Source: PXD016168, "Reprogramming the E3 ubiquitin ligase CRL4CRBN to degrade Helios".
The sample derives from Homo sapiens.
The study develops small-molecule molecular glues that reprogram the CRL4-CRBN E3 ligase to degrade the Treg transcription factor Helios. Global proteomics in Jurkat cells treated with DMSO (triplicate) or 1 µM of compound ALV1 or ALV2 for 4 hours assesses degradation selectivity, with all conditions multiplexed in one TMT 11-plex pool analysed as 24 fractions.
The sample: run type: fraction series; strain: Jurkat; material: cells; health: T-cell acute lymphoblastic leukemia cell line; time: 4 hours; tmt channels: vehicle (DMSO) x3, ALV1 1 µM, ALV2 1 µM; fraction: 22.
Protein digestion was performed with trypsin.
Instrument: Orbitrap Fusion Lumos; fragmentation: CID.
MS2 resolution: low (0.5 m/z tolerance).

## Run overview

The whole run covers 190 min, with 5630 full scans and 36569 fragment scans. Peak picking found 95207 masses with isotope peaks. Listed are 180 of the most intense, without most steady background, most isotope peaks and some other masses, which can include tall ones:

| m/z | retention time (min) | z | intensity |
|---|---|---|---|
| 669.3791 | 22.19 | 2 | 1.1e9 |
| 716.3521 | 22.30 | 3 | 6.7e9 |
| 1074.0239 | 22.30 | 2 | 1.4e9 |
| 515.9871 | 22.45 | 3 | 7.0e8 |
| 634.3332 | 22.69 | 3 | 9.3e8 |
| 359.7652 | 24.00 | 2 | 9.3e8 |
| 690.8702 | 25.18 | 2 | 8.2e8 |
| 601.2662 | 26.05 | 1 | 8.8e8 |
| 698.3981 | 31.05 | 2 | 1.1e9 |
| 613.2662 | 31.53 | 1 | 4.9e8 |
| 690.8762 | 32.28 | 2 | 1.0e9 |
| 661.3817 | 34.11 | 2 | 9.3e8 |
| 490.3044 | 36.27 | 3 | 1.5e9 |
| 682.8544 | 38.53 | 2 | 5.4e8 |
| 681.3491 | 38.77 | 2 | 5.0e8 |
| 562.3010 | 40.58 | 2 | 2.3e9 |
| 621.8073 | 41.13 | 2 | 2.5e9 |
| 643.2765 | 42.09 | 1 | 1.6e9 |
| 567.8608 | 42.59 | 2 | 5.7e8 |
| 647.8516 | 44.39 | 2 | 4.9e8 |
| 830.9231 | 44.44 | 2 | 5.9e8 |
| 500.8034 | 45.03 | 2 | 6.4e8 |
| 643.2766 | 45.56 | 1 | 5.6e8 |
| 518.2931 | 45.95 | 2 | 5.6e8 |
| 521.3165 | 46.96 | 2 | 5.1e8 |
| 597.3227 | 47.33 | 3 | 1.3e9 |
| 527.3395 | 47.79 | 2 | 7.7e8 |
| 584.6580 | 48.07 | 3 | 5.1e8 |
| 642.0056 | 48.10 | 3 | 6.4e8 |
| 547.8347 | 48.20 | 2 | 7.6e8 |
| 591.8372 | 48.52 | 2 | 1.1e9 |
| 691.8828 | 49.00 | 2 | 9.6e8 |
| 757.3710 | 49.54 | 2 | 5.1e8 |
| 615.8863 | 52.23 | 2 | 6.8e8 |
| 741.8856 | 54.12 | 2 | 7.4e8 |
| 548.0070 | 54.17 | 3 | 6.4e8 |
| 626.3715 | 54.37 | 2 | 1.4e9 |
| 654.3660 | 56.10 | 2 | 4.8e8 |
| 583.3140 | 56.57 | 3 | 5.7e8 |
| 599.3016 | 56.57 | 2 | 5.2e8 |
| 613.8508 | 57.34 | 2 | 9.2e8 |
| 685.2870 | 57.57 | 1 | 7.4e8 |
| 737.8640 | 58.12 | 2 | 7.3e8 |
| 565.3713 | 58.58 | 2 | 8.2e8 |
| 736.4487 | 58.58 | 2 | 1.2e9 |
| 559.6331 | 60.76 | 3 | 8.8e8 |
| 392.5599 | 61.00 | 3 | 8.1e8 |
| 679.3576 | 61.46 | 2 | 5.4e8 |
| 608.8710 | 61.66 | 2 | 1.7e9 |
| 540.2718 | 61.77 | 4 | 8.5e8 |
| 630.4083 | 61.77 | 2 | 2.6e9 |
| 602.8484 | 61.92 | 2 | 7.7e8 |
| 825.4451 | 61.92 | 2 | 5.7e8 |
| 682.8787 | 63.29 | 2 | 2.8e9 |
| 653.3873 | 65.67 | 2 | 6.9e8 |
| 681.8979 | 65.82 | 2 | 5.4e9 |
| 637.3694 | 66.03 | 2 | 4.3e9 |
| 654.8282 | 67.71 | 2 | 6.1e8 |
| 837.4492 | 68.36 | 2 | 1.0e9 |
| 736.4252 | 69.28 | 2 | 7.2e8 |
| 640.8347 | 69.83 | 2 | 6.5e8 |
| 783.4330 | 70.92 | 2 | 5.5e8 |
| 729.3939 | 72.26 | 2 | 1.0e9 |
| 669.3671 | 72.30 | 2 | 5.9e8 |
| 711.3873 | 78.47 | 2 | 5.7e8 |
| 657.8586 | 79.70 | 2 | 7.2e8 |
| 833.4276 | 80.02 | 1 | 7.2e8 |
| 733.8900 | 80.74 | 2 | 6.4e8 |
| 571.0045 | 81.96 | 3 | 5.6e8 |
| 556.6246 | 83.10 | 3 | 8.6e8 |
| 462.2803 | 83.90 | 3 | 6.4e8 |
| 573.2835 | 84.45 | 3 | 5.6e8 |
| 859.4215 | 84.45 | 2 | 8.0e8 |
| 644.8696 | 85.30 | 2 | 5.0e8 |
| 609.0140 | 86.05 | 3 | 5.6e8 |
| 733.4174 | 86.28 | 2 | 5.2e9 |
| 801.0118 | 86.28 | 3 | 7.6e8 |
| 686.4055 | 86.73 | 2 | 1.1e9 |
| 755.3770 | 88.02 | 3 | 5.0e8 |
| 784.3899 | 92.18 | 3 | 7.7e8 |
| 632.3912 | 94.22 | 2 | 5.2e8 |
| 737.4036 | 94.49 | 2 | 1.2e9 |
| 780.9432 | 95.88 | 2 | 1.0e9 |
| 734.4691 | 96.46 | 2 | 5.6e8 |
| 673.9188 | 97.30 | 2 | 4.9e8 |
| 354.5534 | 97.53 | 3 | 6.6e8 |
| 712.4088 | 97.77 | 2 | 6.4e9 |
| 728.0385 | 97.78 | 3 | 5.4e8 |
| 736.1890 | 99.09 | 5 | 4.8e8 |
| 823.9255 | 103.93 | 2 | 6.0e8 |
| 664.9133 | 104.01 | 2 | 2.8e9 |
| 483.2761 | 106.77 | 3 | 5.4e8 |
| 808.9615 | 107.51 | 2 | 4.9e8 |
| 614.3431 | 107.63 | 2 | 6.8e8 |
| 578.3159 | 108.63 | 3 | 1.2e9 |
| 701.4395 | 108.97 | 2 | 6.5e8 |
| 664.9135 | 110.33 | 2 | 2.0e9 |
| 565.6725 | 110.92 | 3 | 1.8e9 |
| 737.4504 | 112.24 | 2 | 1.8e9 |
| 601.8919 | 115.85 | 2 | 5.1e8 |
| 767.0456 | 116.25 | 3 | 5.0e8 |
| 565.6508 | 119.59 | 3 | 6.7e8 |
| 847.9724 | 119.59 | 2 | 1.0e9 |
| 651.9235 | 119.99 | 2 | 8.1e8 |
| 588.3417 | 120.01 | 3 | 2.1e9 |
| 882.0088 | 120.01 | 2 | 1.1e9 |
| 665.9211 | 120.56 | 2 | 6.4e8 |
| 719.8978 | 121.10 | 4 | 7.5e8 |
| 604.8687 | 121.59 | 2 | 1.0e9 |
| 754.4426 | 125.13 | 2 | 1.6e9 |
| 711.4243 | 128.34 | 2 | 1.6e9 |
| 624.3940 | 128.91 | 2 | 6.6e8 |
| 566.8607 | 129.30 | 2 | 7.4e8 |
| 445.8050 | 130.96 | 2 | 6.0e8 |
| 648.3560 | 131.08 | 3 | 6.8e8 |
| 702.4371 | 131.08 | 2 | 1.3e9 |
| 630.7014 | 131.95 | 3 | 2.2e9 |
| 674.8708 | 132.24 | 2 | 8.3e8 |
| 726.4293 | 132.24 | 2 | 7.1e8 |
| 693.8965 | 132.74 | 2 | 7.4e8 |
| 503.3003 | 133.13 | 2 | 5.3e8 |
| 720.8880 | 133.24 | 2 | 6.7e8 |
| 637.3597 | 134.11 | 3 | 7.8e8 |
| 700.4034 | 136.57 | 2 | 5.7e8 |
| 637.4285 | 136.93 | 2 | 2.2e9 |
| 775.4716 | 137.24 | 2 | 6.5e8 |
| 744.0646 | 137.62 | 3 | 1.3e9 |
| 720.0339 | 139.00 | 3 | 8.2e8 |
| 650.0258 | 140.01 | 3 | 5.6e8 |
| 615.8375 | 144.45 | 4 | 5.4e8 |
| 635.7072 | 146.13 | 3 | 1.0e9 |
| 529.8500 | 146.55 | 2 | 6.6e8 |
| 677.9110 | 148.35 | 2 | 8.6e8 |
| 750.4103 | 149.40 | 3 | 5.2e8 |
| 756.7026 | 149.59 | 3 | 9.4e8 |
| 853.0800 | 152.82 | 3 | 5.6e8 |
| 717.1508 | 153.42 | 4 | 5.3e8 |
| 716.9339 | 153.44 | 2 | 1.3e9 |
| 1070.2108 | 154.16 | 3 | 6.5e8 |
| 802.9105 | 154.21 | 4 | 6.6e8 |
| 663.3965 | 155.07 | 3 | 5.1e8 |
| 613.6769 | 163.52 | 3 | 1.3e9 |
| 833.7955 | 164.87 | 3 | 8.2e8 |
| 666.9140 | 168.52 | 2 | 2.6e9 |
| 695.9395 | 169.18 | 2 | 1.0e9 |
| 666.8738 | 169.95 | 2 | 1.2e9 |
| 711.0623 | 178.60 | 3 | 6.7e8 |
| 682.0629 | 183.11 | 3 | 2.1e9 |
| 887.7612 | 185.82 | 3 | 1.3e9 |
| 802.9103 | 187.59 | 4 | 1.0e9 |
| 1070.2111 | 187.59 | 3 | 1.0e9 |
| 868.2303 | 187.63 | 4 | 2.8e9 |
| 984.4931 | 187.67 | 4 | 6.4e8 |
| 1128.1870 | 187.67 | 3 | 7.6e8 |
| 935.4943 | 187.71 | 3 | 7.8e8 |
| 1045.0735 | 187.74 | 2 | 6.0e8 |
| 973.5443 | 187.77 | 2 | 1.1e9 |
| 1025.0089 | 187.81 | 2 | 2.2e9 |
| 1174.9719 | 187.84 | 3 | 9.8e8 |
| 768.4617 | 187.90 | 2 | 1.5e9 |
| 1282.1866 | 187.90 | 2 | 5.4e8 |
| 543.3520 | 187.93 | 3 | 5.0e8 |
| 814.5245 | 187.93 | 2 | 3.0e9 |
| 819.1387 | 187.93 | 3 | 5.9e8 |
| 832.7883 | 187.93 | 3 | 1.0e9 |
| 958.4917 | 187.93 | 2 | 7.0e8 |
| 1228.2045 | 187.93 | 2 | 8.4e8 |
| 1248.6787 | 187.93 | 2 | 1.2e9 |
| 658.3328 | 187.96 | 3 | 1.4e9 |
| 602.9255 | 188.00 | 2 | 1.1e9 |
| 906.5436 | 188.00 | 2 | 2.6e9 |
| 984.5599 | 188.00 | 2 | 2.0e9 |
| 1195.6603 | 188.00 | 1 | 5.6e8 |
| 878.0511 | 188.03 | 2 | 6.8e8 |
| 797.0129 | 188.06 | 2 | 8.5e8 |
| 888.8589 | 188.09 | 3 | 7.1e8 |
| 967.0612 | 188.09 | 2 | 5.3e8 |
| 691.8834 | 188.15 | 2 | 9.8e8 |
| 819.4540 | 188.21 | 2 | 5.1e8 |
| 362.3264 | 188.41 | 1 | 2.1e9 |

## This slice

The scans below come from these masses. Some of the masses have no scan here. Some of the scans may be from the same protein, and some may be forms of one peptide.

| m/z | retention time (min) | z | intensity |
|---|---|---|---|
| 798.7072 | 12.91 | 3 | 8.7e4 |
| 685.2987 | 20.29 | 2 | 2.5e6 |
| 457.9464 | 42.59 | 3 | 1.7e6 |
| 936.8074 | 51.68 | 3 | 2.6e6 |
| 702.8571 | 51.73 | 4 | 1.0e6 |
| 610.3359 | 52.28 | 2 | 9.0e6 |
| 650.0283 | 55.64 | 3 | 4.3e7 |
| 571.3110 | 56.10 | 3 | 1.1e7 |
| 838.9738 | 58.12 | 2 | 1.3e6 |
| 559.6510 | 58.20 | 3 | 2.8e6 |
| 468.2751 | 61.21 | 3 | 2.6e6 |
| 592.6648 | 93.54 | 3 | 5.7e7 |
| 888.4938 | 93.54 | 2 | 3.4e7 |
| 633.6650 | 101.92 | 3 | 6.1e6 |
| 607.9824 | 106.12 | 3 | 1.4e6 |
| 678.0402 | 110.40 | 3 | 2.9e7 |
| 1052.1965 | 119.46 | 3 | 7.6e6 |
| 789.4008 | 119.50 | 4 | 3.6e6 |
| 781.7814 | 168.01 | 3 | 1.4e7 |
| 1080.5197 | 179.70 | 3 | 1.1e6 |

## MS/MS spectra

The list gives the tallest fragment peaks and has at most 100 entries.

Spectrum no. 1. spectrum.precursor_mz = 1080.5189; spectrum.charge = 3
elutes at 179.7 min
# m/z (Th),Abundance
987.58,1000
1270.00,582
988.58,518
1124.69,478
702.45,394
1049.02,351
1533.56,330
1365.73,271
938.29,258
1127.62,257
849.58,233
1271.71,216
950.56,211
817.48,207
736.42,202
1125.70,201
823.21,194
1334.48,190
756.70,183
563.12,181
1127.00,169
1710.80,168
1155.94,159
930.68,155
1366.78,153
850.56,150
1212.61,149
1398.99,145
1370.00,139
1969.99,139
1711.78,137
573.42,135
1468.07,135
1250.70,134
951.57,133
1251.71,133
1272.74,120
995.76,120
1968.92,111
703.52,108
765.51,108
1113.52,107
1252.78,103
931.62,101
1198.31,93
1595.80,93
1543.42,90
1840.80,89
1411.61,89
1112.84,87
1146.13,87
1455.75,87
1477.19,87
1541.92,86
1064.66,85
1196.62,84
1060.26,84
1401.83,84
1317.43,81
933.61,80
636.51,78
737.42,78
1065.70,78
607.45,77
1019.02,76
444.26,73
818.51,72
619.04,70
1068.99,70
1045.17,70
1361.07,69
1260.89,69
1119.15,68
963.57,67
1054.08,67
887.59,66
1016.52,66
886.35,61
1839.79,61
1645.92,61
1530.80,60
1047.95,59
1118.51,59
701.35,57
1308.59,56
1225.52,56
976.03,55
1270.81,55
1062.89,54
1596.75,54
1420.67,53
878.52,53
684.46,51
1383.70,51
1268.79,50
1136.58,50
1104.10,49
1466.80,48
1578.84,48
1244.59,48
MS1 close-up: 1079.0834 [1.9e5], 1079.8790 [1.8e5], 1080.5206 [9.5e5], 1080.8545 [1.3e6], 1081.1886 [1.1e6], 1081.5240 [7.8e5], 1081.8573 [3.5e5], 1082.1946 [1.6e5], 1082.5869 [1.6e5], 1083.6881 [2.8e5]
Fragment annotation: 444.26 [b2], 563.12 [y10^2], 573.42 [y5], 607.45 [b3], 636.51 [y11^2], 684.46 [y6-18], 702.45 [y6], 703.52 [y6 iso1], 736.42 [b4], 737.42 [b4 iso1], 765.51 [y13^2], 817.48 [y7], 818.51 [y7 iso1], 823.21 [y14^2], 849.58 [b5], 850.56 [b5 iso1], 887.59 [y15^2], 930.68 [y8], 931.62 [y8 iso1], 938.29 [y16^2], 950.56 [b6], 951.57 [b6 iso1], 976.03 [b15-18^2], 987.58 [y9], 988.58 [y9 iso1], 995.76 [y17^2], 1060.26 [y18^2], 1064.66 [b7], 1124.69 [y10], 1125.70 [y10 iso1], 1127.00 [b17^2], 1136.58 [y20-18^2], 1155.94 [b18^2], 1250.70 [b9], 1251.71 [b9 iso1], 1270.00 [b20^2], 1271.71 [y11], 1272.74 [y11 iso1], 1317.43 [y23^2], 1334.48 [b21^2], 1365.73 [b10], 1366.78 [b10 iso1], 1370.00 [b22^2], 1383.70 [y12-17], 1398.99 [y24^2], 1466.80 [b11], 1533.56 [b25^2], 1578.84 [b12-17], 1595.80 [b12], 1596.75 [b12 iso1], 1710.80 [b13], 1711.78 [b13 iso1], 1839.79 [b14], 1968.92 [b15], 1969.99 [b15 iso1]
Likeliest peptide: [TMT6plex]-TLYELTNGEDTEDEEFHGLDEATLLR
Confidence in the match: 99%
Source protein: Vacuolar protein-sorting-associated protein 25 (VPS25, Q9BRG1)

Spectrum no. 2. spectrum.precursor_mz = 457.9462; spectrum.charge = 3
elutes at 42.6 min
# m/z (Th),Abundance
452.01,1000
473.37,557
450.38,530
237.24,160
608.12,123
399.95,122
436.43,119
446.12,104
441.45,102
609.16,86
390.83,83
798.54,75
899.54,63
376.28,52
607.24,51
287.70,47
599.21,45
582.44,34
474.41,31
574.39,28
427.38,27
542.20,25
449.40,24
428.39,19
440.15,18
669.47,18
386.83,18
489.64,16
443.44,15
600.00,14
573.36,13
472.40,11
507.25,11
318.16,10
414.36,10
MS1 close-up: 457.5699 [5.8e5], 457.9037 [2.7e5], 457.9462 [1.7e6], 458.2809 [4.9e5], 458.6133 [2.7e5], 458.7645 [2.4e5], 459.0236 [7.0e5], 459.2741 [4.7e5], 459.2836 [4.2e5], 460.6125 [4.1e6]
Fragment annotation: nothing assigned
Likeliest peptide: unknown

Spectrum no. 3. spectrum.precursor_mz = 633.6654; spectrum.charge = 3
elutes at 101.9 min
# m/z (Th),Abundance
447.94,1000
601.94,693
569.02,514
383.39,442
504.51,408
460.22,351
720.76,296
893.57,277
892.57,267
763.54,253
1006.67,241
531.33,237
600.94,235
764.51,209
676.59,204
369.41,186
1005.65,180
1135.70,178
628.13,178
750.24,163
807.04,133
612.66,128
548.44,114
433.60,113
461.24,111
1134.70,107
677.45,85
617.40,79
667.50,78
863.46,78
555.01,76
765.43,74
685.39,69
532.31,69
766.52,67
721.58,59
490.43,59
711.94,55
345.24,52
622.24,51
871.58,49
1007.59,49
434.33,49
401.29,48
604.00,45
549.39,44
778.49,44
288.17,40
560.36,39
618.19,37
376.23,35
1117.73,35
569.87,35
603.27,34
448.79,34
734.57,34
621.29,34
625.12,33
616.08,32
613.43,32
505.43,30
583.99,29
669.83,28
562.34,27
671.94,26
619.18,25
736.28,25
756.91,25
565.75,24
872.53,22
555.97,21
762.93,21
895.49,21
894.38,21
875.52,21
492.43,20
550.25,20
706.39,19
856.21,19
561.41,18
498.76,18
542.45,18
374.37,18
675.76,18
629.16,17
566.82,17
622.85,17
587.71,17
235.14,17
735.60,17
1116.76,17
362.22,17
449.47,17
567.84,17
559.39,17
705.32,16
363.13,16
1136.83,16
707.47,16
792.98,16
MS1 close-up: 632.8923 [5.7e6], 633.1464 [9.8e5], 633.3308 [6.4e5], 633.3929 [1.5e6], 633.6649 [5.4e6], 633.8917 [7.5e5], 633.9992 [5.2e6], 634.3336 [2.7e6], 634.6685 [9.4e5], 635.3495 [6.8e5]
Fragment annotation: 288.17 [y2], 345.24 [b1], 383.39 [y3-18 or b5^2], 401.29 [y3], 447.94 [b6^2], 460.22 [b2], 461.24 [b2 iso1], 504.51 [b7^2], 531.33 [b3], 532.31 [b3 iso1], 548.44 [y4], 549.39 [y4 iso1], 569.02 [b8^2], 612.66 [b9^2], 676.59 [b10^2 or y5], 720.76 [y12^2], 750.24 [b11^2], 763.54 [y6], 892.57 [y7], 1005.65 [y8], 1134.70 [y9]
Likeliest peptide: [TMT6plex]-DDAPHELESQFILR
Confidence in the match: 99%
Source protein: Transcription initiation factor TFIID subunit 7 (TAF7, Q15545)

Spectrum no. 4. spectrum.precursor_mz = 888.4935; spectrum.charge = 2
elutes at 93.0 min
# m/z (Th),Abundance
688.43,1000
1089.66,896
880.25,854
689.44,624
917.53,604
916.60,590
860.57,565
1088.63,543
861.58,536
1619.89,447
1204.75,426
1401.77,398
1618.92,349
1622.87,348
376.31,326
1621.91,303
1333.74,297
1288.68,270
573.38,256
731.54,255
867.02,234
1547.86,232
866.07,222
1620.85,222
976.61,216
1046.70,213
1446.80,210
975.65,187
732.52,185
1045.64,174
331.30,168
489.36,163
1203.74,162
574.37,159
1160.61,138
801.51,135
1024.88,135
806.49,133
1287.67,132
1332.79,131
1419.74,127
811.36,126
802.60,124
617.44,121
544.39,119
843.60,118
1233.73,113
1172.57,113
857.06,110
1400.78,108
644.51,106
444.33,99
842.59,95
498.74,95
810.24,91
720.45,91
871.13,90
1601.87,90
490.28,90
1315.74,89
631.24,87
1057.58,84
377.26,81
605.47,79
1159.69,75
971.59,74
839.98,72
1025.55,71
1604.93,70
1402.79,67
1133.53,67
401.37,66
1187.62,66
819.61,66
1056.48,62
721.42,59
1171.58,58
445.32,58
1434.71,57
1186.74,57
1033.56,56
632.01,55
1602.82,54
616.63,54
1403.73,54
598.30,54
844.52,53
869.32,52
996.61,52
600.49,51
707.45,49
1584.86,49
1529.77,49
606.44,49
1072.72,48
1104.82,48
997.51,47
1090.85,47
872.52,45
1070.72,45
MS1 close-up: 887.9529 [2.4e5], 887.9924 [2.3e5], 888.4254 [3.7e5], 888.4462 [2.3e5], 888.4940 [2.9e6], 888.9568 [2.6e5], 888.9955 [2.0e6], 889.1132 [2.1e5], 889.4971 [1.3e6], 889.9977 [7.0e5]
Fragment annotation: 331.30 [b1], 376.31 [y1], 377.26 [y1 iso1], 444.33 [b2], 489.36 [y2], 573.38 [b3], 600.49 [y3-17], 617.44 [y3], 688.43 [b4], 731.54 [y4], 801.51 [b5], 842.59 [y5-18], 860.57 [y5], 916.60 [b6], 975.65 [y6], 1045.64 [b7], 1070.72 [y7-18], 1088.63 [y7], 1159.69 [b8], 1186.74 [y8-17], 1203.74 [y8], 1287.67 [b9], 1315.74 [y9-17], 1332.79 [y9], 1400.78 [b10]
Likeliest peptide: [TMT6plex]-TIEDLDENQLK[TMT6plex]
Confidence in the match: 99%
Source protein: Damage-control phosphatase ARMT1 (ARMT1, Q9H993)

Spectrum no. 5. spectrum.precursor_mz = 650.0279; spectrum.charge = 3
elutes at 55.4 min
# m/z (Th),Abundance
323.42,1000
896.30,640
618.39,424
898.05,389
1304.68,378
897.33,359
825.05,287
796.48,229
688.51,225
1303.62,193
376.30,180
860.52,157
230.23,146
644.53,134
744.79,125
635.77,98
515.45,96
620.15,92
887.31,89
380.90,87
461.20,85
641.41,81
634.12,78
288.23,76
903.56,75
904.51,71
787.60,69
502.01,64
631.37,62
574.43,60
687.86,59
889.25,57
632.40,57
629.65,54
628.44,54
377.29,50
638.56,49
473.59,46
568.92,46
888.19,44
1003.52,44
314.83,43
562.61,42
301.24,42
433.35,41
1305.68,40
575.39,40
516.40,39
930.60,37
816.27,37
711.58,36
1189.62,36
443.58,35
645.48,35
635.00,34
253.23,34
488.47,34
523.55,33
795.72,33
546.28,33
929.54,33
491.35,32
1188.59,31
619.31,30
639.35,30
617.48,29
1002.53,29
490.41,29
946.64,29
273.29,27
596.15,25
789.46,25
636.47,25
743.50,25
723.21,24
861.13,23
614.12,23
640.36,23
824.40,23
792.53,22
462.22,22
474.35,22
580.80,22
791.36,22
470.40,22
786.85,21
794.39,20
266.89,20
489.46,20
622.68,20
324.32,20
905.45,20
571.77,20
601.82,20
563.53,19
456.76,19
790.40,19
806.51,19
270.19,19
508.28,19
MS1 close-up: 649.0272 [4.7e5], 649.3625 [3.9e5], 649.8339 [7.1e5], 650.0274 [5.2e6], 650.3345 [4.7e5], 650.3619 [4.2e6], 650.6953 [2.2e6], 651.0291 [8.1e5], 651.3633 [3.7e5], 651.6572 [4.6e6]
Fragment annotation: 273.29 [a1], 301.24 [b1], 323.42 [y3^2], 376.30 [y1], 377.29 [y1 iso1], 380.90 [y4^2], 433.35 [a2], 461.20 [b2], 462.22 [b2 iso1], 515.45 [y2-17], 516.40 [y2-17 iso1], 523.55 [y7^2], 574.43 [b3], 631.37 [b4], 687.86 [y11^2], 744.79 [y12^2], 789.46 [b6], 903.56 [b7], 946.64 [y6], 1002.53 [b8], 1188.59 [b10], 1303.62 [b11]
Likeliest peptide: [TMT6plex]-AC[Carbamidomethyl]IGGTNVGEDIRK[TMT6plex]
Confidence in the match: 99%
Source protein: Eukaryotic initiation factor 4A-III (EIF4A3, P38919)

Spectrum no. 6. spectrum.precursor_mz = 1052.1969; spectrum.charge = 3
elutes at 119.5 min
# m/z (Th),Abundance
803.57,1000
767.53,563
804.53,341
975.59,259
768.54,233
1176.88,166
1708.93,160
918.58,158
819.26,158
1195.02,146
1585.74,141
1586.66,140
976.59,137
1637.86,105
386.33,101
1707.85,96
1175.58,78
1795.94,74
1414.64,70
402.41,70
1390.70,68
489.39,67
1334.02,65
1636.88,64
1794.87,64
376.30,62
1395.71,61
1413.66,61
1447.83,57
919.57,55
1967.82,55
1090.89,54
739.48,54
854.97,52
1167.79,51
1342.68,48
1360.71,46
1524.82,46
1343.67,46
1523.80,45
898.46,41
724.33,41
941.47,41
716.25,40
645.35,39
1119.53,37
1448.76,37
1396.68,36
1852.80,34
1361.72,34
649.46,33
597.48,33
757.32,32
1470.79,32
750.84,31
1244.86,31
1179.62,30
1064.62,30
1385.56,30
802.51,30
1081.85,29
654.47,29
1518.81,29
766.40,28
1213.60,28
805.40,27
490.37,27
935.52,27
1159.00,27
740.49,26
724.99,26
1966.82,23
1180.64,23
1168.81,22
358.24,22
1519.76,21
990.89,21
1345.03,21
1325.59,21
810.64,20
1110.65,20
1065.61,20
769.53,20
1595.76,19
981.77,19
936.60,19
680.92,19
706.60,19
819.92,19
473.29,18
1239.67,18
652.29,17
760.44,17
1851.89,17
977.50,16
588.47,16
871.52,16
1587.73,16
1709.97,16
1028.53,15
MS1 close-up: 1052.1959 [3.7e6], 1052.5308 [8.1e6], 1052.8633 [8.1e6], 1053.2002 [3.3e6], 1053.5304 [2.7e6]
Fragment annotation: 376.30 [y1], 386.33 [b2], 402.41 [y5^2], 489.39 [y2], 490.37 [y2 iso1], 597.48 [b4], 649.46 [y3], 654.47 [b5], 739.48 [a6], 767.53 [b6], 768.54 [b6 iso1], 803.57 [y5], 804.53 [y5 iso1], 819.26 [b14^2], 918.58 [y6], 919.57 [y6 iso1], 935.52 [b8], 936.60 [b8 iso1], 975.59 [y7], 976.59 [y7 iso1], 1064.62 [b9], 1065.61 [b9 iso1], 1175.58 [y9], 1176.88 [b22^2], 1179.62 [b10], 1180.64 [b10 iso1], 1195.02 [y21^2], 1342.68 [y11-18], 1360.71 [y11], 1361.72 [y11 iso1], 1395.71 [b12], 1396.68 [b12 iso1], 1447.83 [y12], 1448.76 [y12 iso1], 1518.81 [y13], 1519.76 [y13 iso1], 1523.80 [b13], 1524.82 [b13 iso1], 1636.88 [b14], 1707.85 [b15], 1794.87 [b16], 1795.94 [b16 iso1], 1851.89 [b17]
Likeliest peptide: [TMT6plex]-GVPNGIPAEDSEQLASGQEAGDPGC[Carbamidomethyl]LK[TMT6plex]
Confidence in the match: 99%
Source protein: Integrin alpha-L (ITGAL, P20701)

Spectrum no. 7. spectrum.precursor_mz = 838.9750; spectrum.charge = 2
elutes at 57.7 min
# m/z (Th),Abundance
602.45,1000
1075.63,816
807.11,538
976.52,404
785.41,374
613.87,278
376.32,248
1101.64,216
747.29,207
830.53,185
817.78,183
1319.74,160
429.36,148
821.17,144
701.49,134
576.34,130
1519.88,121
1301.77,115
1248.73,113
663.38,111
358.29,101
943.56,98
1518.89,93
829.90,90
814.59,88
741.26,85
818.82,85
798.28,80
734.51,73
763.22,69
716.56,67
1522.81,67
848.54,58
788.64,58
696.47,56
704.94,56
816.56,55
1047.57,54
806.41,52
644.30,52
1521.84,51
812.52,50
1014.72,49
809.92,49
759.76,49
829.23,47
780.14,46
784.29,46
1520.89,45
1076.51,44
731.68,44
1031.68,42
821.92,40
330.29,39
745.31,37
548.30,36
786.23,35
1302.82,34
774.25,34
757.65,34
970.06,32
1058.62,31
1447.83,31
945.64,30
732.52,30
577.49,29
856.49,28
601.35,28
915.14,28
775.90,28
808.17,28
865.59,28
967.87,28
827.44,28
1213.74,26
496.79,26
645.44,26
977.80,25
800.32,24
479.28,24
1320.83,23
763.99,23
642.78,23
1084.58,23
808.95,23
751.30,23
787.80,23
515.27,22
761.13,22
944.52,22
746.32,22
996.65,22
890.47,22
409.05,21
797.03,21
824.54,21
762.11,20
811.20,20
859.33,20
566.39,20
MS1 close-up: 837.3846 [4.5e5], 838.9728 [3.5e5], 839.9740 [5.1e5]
Fragment annotation: 330.29 [a1], 358.29 [b1], 376.32 [y1], 429.36 [b2], 548.30 [a3], 576.34 [b3], 577.49 [b3 iso1], 602.45 [y3], 663.38 [b4], 701.49 [y4], 734.51 [b5], 812.52 [y5-17], 829.90 [parent-18^2], 848.54 [b6], 943.56 [y6], 944.52 [y6 iso1], 976.52 [b7], 996.65 [y7-18], 1014.72 [y7], 1058.62 [b8-17], 1075.63 [b8], 1076.51 [b8 iso1], 1101.64 [y8], 1248.73 [y9], 1301.77 [b10 or y10-18], 1319.74 [y10], 1320.83 [y10 iso1]
Likeliest peptide: [TMT6plex]-QAFSANQVPEK[TMT6plex]
Confidence in the match: 99%
Source protein: All-trans-retinol 13,14-reductase (RETSAT, Q6NUM9)

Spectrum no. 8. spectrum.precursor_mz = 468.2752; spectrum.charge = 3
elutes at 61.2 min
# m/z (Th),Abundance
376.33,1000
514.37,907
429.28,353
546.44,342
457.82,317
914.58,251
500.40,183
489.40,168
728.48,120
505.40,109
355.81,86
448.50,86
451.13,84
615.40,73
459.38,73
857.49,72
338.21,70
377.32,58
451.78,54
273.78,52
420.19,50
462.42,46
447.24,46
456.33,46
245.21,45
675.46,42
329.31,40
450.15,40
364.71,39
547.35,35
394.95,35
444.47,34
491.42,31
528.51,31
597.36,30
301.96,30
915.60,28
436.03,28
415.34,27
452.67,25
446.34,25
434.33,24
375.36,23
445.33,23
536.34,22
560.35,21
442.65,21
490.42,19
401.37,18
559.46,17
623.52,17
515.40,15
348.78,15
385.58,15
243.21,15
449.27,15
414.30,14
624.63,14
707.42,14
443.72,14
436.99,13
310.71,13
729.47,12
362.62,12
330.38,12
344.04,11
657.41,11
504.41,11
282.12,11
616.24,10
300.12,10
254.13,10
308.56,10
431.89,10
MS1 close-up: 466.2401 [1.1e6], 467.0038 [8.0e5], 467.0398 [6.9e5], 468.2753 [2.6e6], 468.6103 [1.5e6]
Fragment annotation: 245.21 [y2^2], 273.78 [y3^2], 355.81 [b6-18^2], 376.33 [y1], 377.32 [y1 iso1], 394.95 [y5^2], 429.28 [b7^2], 457.82 [b8^2], 489.40 [y2], 490.42 [y2 iso1], 505.40 [b9-18^2], 514.37 [b4 or b9^2], 546.44 [y3], 547.35 [y3 iso1], 597.36 [b5-18], 615.40 [b5], 616.24 [b5 iso1], 675.46 [y4], 728.48 [b6], 729.47 [b6 iso1], 857.49 [b7], 914.58 [b8], 915.60 [b8 iso1]
Likeliest peptide: RDELTLEGIK[TMT6plex]
Confidence in the match: 99%
Source protein: Eukaryotic initiation factor 4A-III (EIF4A3, P38919)

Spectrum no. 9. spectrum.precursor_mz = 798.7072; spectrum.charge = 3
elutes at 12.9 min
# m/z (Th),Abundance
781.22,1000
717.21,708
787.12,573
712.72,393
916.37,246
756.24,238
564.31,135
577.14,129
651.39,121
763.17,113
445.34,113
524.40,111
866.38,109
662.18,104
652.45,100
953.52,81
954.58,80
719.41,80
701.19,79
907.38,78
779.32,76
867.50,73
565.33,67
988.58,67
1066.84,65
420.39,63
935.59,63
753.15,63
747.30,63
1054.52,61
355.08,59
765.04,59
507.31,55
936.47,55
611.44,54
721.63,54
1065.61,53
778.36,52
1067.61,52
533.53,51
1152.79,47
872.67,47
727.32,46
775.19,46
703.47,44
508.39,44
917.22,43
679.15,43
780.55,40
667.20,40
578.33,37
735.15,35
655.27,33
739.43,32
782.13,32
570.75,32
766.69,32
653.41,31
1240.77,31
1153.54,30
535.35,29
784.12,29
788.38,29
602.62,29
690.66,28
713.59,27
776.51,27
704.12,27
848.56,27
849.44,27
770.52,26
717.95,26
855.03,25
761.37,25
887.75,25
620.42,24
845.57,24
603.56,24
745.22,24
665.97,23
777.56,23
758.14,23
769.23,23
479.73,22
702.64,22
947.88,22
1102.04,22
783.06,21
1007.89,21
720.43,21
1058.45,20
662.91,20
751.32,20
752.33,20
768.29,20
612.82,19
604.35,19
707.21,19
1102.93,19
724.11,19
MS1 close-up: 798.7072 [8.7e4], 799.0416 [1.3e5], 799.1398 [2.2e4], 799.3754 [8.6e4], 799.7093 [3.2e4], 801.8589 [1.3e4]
Fragment annotation: 420.39 [y4], 507.31 [y5], 564.31 [y6], 565.33 [y6 iso1], 577.14 [b10^2], 651.39 [y7], 662.18 [b12-18^2], 712.72 [b13-18^2], 719.41 [b5], 720.43 [b5 iso1], 866.38 [y9], 867.50 [y9 iso1], 916.37 [b17^2], 953.52 [y10], 1054.52 [y11], 1065.61 [b9]
Likeliest peptide: [TMT6plex]-DTSSVTSSASSTTSSQSGSGTSR
Confidence in the match: 90%
Source protein: (E3-independent) E2 ubiquitin-conjugating enzyme (UBE2O, Q9C0C9)

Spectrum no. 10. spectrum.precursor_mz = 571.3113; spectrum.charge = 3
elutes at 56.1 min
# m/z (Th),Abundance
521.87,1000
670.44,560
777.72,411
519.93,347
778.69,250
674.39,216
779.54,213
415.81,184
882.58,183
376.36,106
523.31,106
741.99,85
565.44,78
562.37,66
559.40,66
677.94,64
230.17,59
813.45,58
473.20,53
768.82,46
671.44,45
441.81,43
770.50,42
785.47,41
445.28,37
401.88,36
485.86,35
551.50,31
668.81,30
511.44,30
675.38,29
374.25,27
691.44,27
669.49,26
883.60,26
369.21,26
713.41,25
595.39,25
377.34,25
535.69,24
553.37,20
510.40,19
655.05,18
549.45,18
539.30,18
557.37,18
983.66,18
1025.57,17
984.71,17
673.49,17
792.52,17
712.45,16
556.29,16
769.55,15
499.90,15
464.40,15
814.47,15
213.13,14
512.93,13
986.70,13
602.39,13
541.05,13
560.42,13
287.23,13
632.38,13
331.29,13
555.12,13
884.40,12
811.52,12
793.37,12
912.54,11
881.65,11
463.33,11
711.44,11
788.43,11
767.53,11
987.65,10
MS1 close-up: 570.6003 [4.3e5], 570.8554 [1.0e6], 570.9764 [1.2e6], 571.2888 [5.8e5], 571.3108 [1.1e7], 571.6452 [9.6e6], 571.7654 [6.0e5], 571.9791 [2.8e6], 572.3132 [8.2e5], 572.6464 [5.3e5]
Fragment annotation: 374.25 [b2], 376.36 [y1], 377.34 [y1 iso1], 415.81 [b6^2], 441.81 [y5^2], 445.28 [b3], 519.93 [y6^2], 521.87 [b8^2], 523.31 [y2], 559.40 [b4], 560.42 [b4 iso1], 595.39 [b9^2], 668.81 [b10^2], 670.44 [y3], 671.44 [y3 iso1], 674.39 [b5], 675.38 [b5 iso1], 713.41 [y10^2], 785.47 [y4], 813.45 [b6-17], 814.47 [b6-17 iso1], 882.58 [y5], 883.60 [y5 iso1]
Likeliest peptide: [TMT6plex]-GSANDRPDFFK[TMT6plex]
Confidence in the match: 99%
Source protein: Serine/threonine-protein kinase haspin (HASPIN, Q8TF76)

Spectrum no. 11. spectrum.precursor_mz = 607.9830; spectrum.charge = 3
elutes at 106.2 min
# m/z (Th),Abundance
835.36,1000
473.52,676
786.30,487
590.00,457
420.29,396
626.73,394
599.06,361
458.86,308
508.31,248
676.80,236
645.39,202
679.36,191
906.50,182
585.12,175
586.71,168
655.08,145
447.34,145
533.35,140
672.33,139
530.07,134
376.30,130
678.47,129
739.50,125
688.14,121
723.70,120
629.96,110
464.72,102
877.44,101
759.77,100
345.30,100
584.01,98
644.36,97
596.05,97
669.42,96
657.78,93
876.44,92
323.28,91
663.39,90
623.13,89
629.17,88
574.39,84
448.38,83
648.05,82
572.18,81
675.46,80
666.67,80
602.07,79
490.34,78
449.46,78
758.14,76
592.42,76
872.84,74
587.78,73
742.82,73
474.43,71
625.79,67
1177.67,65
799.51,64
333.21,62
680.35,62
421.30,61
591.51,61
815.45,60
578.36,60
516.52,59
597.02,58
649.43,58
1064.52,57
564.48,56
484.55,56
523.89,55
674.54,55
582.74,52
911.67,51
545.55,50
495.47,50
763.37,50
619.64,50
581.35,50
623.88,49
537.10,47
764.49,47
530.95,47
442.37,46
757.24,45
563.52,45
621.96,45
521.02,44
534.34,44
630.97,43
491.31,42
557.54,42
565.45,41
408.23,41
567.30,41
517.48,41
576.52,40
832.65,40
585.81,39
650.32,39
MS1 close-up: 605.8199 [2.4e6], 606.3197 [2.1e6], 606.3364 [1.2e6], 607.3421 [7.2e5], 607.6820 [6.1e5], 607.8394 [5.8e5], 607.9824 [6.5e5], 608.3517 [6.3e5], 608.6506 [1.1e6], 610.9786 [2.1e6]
Fragment annotation: 345.30 [y3 or b1], 408.23 [y7^2], 458.86 [y8^2], 508.31 [y4], 590.00 [y10^2], 644.36 [b4], 645.39 [y5], 657.78 [b10^2], 739.50 [b11^2 or y13^2], 906.50 [b6], 1064.52 [b8], 1177.67 [b9]
Likeliest peptide: [TMT6plex]-N[Deamidated]GLEFDTGIHYIGR
Confidence in the match: 98%
Source protein: All-trans-retinol 13,14-reductase (RETSAT, Q6NUM9)

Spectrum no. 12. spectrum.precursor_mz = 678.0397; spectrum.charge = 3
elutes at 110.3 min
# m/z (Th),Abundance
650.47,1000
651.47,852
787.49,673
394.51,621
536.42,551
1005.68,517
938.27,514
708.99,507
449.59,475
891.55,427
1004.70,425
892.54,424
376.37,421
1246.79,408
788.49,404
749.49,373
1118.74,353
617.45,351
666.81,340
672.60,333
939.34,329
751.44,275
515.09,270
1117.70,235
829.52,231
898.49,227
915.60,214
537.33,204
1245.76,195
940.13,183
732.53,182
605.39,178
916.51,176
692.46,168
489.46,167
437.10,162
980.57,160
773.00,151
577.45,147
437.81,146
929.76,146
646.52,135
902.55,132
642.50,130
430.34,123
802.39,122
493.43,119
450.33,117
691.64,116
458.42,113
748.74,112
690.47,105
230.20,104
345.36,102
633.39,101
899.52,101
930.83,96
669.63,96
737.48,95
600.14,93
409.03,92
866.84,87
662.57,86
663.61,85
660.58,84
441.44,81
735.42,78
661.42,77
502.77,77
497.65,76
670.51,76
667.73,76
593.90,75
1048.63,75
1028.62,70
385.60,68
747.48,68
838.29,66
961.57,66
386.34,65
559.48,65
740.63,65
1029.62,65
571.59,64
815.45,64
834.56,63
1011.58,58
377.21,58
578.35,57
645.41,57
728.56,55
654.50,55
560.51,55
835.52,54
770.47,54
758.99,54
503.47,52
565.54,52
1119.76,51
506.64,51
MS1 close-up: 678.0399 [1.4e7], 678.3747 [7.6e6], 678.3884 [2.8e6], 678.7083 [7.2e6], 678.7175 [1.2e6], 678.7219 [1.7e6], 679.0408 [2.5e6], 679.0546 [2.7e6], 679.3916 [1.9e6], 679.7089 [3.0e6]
Fragment annotation: 376.37 [y1], 377.21 [y1 iso1], 394.51 [y4^2], 430.34 [b2], 458.42 [y5^2], 515.09 [y6^2], 536.42 [y2], 537.33 [y2 iso1], 571.59 [y7^2], 577.45 [b3], 578.35 [b3 iso1], 600.14 [y8^2], 633.39 [y3-17], 650.47 [y3], 690.47 [b4], 728.56 [y11^2], 747.48 [b5], 770.47 [y4-17], 787.49 [y4], 788.49 [y4 iso1], 834.56 [b6], 866.84 [y13^2], 891.55 [b7], 898.49 [y5-17], 899.52 [y5-17 iso1], 915.60 [y5], 1004.70 [b8], 1011.58 [y6-17], 1028.62 [y6], 1117.70 [b9], 1245.76 [b10]
Likeliest peptide: [TMT6plex]-AEFLGSGLLQHNC[Carbamidomethyl]K[TMT6plex]
Confidence in the match: 99%
Source protein: Long-chain-fatty-acid--CoA ligase 6 (ACSL6, Q9UKU0)

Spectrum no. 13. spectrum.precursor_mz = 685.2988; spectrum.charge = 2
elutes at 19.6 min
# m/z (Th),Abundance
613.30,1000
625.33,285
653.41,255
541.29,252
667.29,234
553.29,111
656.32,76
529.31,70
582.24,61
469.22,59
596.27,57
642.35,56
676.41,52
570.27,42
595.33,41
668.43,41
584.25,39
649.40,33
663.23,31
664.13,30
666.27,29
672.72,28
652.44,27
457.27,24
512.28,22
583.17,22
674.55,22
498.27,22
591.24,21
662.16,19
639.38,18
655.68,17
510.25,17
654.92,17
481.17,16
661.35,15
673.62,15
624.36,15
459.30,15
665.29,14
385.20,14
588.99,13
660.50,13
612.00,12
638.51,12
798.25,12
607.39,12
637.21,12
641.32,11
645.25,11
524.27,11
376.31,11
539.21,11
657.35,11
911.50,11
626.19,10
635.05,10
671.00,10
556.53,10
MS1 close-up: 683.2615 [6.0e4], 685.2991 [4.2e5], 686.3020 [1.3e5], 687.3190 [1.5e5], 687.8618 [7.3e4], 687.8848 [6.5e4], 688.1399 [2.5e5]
Fragment annotation: nothing assigned
Likeliest peptide: unassigned

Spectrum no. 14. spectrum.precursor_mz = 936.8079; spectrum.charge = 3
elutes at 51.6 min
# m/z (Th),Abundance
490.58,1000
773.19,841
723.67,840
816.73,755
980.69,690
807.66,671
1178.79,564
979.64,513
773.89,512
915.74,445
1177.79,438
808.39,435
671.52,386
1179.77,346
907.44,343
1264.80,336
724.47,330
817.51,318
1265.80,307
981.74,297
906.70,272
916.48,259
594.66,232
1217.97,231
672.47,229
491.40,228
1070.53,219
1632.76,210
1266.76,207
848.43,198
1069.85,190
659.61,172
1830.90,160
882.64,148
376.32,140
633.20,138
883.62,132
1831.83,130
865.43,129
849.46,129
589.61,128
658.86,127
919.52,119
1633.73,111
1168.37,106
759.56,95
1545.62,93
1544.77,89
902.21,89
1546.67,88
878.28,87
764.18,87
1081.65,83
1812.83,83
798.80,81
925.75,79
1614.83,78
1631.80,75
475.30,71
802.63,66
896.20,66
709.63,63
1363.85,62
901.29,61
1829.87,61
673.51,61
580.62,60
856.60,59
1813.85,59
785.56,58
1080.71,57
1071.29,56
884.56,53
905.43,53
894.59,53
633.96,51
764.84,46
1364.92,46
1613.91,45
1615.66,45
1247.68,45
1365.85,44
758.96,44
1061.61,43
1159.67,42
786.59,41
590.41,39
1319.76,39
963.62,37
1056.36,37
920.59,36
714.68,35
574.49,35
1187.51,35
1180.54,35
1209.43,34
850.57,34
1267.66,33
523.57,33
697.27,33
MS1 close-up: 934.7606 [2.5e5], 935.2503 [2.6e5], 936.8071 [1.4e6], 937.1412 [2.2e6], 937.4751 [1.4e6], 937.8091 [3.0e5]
Fragment annotation: 376.32 [y1], 475.30 [y2], 490.58 [y7^2], 574.49 [y3], 589.61 [y9^2], 594.66 [b9^2], 633.20 [y10^2], 658.86 [b10^2], 671.52 [y4], 723.67 [b11^2], 773.19 [b12^2], 785.56 [y5], 802.63 [y13-18^2], 807.66 [b13-18^2], 816.73 [b13^2], 848.43 [b6], 849.46 [b6 iso1], 882.64 [y6], 906.70 [b15-18^2], 915.74 [b15^2], 979.64 [y7], 1069.85 [b18^2], 1080.71 [y8], 1177.79 [y9], 1187.51 [b9], 1247.68 [y10-17], 1264.80 [y10], 1265.80 [y10 iso1], 1363.85 [y11], 1364.92 [y11 iso1], 1544.77 [b12], 1545.62 [b12 iso1], 1631.80 [b13], 1812.83 [b15-17], 1813.85 [b15-17 iso1], 1829.87 [b15]
Likeliest peptide: [TMT6plex]-SNSQSDSHDEEVSPTPPNPVVK[TMT6plex]
Confidence in the match: 99%
Source protein: cAMP-dependent protein kinase type I-beta regulatory subunit (PRKAR1B, P31321)

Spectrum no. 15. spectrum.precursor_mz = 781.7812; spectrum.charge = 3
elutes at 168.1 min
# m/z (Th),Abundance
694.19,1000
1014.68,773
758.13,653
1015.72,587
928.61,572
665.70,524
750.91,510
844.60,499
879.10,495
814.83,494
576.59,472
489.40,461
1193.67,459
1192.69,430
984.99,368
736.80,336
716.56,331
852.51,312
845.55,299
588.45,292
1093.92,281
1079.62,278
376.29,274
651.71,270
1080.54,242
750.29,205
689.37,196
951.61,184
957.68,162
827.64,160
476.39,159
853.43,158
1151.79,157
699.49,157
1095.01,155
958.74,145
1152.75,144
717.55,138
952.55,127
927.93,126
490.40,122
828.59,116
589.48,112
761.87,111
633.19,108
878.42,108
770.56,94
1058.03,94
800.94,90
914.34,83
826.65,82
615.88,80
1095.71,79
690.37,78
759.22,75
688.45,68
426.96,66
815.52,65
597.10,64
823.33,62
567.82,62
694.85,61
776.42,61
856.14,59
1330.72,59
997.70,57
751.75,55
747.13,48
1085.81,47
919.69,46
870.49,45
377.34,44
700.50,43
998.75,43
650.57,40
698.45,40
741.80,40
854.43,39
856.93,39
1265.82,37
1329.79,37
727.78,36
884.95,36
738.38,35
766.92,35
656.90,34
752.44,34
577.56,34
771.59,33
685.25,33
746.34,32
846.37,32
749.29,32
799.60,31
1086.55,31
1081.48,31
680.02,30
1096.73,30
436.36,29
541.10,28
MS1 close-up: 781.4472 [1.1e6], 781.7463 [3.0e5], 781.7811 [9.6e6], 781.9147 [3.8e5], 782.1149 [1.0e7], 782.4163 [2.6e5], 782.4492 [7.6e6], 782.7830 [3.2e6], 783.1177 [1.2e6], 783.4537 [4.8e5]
Fragment annotation: 376.29 [y1], 377.34 [y1 iso1], 489.40 [y2], 490.40 [y2 iso1], 576.59 [y8^2], 588.45 [y3], 589.48 [y3 iso1], 633.19 [y9^2 or y14^3], 665.70 [b9^2], 689.37 [b4], 690.37 [b4 iso1], 694.19 [b10^2], 699.49 [y4-17], 700.50 [y4-17 iso1], 716.56 [y4], 717.55 [y4 iso1], 814.83 [b12^2], 826.65 [y5-18], 844.60 [y5], 845.55 [y5 iso1], 852.51 [b5], 853.43 [b5 iso1], 878.42 [b13^2], 927.93 [b14^2], 951.61 [b6], 952.55 [b6 iso1], 957.68 [y6], 984.99 [b15^2], 997.70 [y7-17], 998.75 [y7-17 iso1], 1014.68 [y7], 1015.72 [y7 iso1], 1079.62 [b7], 1080.54 [b7 iso1], 1151.79 [y8], 1152.75 [y8 iso1], 1192.69 [b8], 1329.79 [b9]
Likeliest peptide: [TMT6plex]-GC[Carbamidomethyl]ELYVQLHGIQQVLK[TMT6plex]
Confidence in the match: 99%
Source protein: cAMP-dependent protein kinase type I-beta regulatory subunit (PRKAR1B, P31321)

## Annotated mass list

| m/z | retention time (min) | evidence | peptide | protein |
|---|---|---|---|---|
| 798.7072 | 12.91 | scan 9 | [TMT6plex]-DTSSVTSSASSTTSSQSGSGTSR | UBE2O |
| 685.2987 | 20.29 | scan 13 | unknown | - |
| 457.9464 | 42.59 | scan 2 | unknown | - |
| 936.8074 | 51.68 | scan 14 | [TMT6plex]-SNSQSDSHDEEVSPTPPNPVVK[TMT6plex] | PRKAR1B |
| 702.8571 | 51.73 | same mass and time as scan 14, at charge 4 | [TMT6plex]-SNSQSDSHDEEVSPTPPNPVVK[TMT6plex] | PRKAR1B |
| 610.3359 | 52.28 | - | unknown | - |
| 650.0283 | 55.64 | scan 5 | [TMT6plex]-AC[Carbamidomethyl]IGGTNVGEDIRK[TMT6plex] | EIF4A3 |
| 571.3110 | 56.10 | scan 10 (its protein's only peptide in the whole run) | [TMT6plex]-GSANDRPDFFK[TMT6plex] | HASPIN (rests on one peptide) |
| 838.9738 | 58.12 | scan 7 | [TMT6plex]-QAFSANQVPEK[TMT6plex] | RETSAT |
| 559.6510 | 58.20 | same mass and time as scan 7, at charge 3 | [TMT6plex]-QAFSANQVPEK[TMT6plex] | RETSAT |
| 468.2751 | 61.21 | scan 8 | RDELTLEGIK[TMT6plex] | EIF4A3 |
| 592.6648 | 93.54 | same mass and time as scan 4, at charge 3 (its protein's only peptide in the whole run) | [TMT6plex]-TIEDLDENQLK[TMT6plex] | ARMT1 (rests on one peptide) |
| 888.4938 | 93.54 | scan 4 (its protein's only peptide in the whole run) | [TMT6plex]-TIEDLDENQLK[TMT6plex] | ARMT1 (rests on one peptide) |
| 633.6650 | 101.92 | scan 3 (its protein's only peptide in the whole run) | [TMT6plex]-DDAPHELESQFILR | TAF7 (rests on one peptide) |
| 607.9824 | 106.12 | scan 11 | [TMT6plex]-N[Deamidated]GLEFDTGIHYIGR | RETSAT |
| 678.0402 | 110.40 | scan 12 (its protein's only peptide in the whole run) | [TMT6plex]-AEFLGSGLLQHNC[Carbamidomethyl]K[TMT6plex] | ACSL6 (rests on one peptide) |
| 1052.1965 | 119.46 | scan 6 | [TMT6plex]-GVPNGIPAEDSEQLASGQEAGDPGC[Carbamidomethyl]LK[TMT6plex] | ITGAL |
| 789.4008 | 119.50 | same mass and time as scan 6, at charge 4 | [TMT6plex]-GVPNGIPAEDSEQLASGQEAGDPGC[Carbamidomethyl]LK[TMT6plex] | ITGAL |
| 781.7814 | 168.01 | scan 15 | [TMT6plex]-GC[Carbamidomethyl]ELYVQLHGIQQVLK[TMT6plex] | PRKAR1B |
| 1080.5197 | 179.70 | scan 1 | [TMT6plex]-TLYELTNGEDTEDEEFHGLDEATLLR | VPS25 |

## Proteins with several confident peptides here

- Scans 5 and 8: 2 peptides of Eukaryotic initiation factor 4A-III (EIF4A3, P38919). These scans cover residues 139-152 and 243-252 of its 411 residues.
- Scans 7 and 11: 2 peptides of All-trans-retinol 13,14-reductase (RETSAT, Q6NUM9). These scans cover residues 57-67 and 112-125 of its 610 residues.
- Scans 14 and 15: 2 peptides of cAMP-dependent protein kinase type I-beta regulatory subunit (PRKAR1B, P31321). These scans cover residues 17-32 and 71-92 of its 381 residues.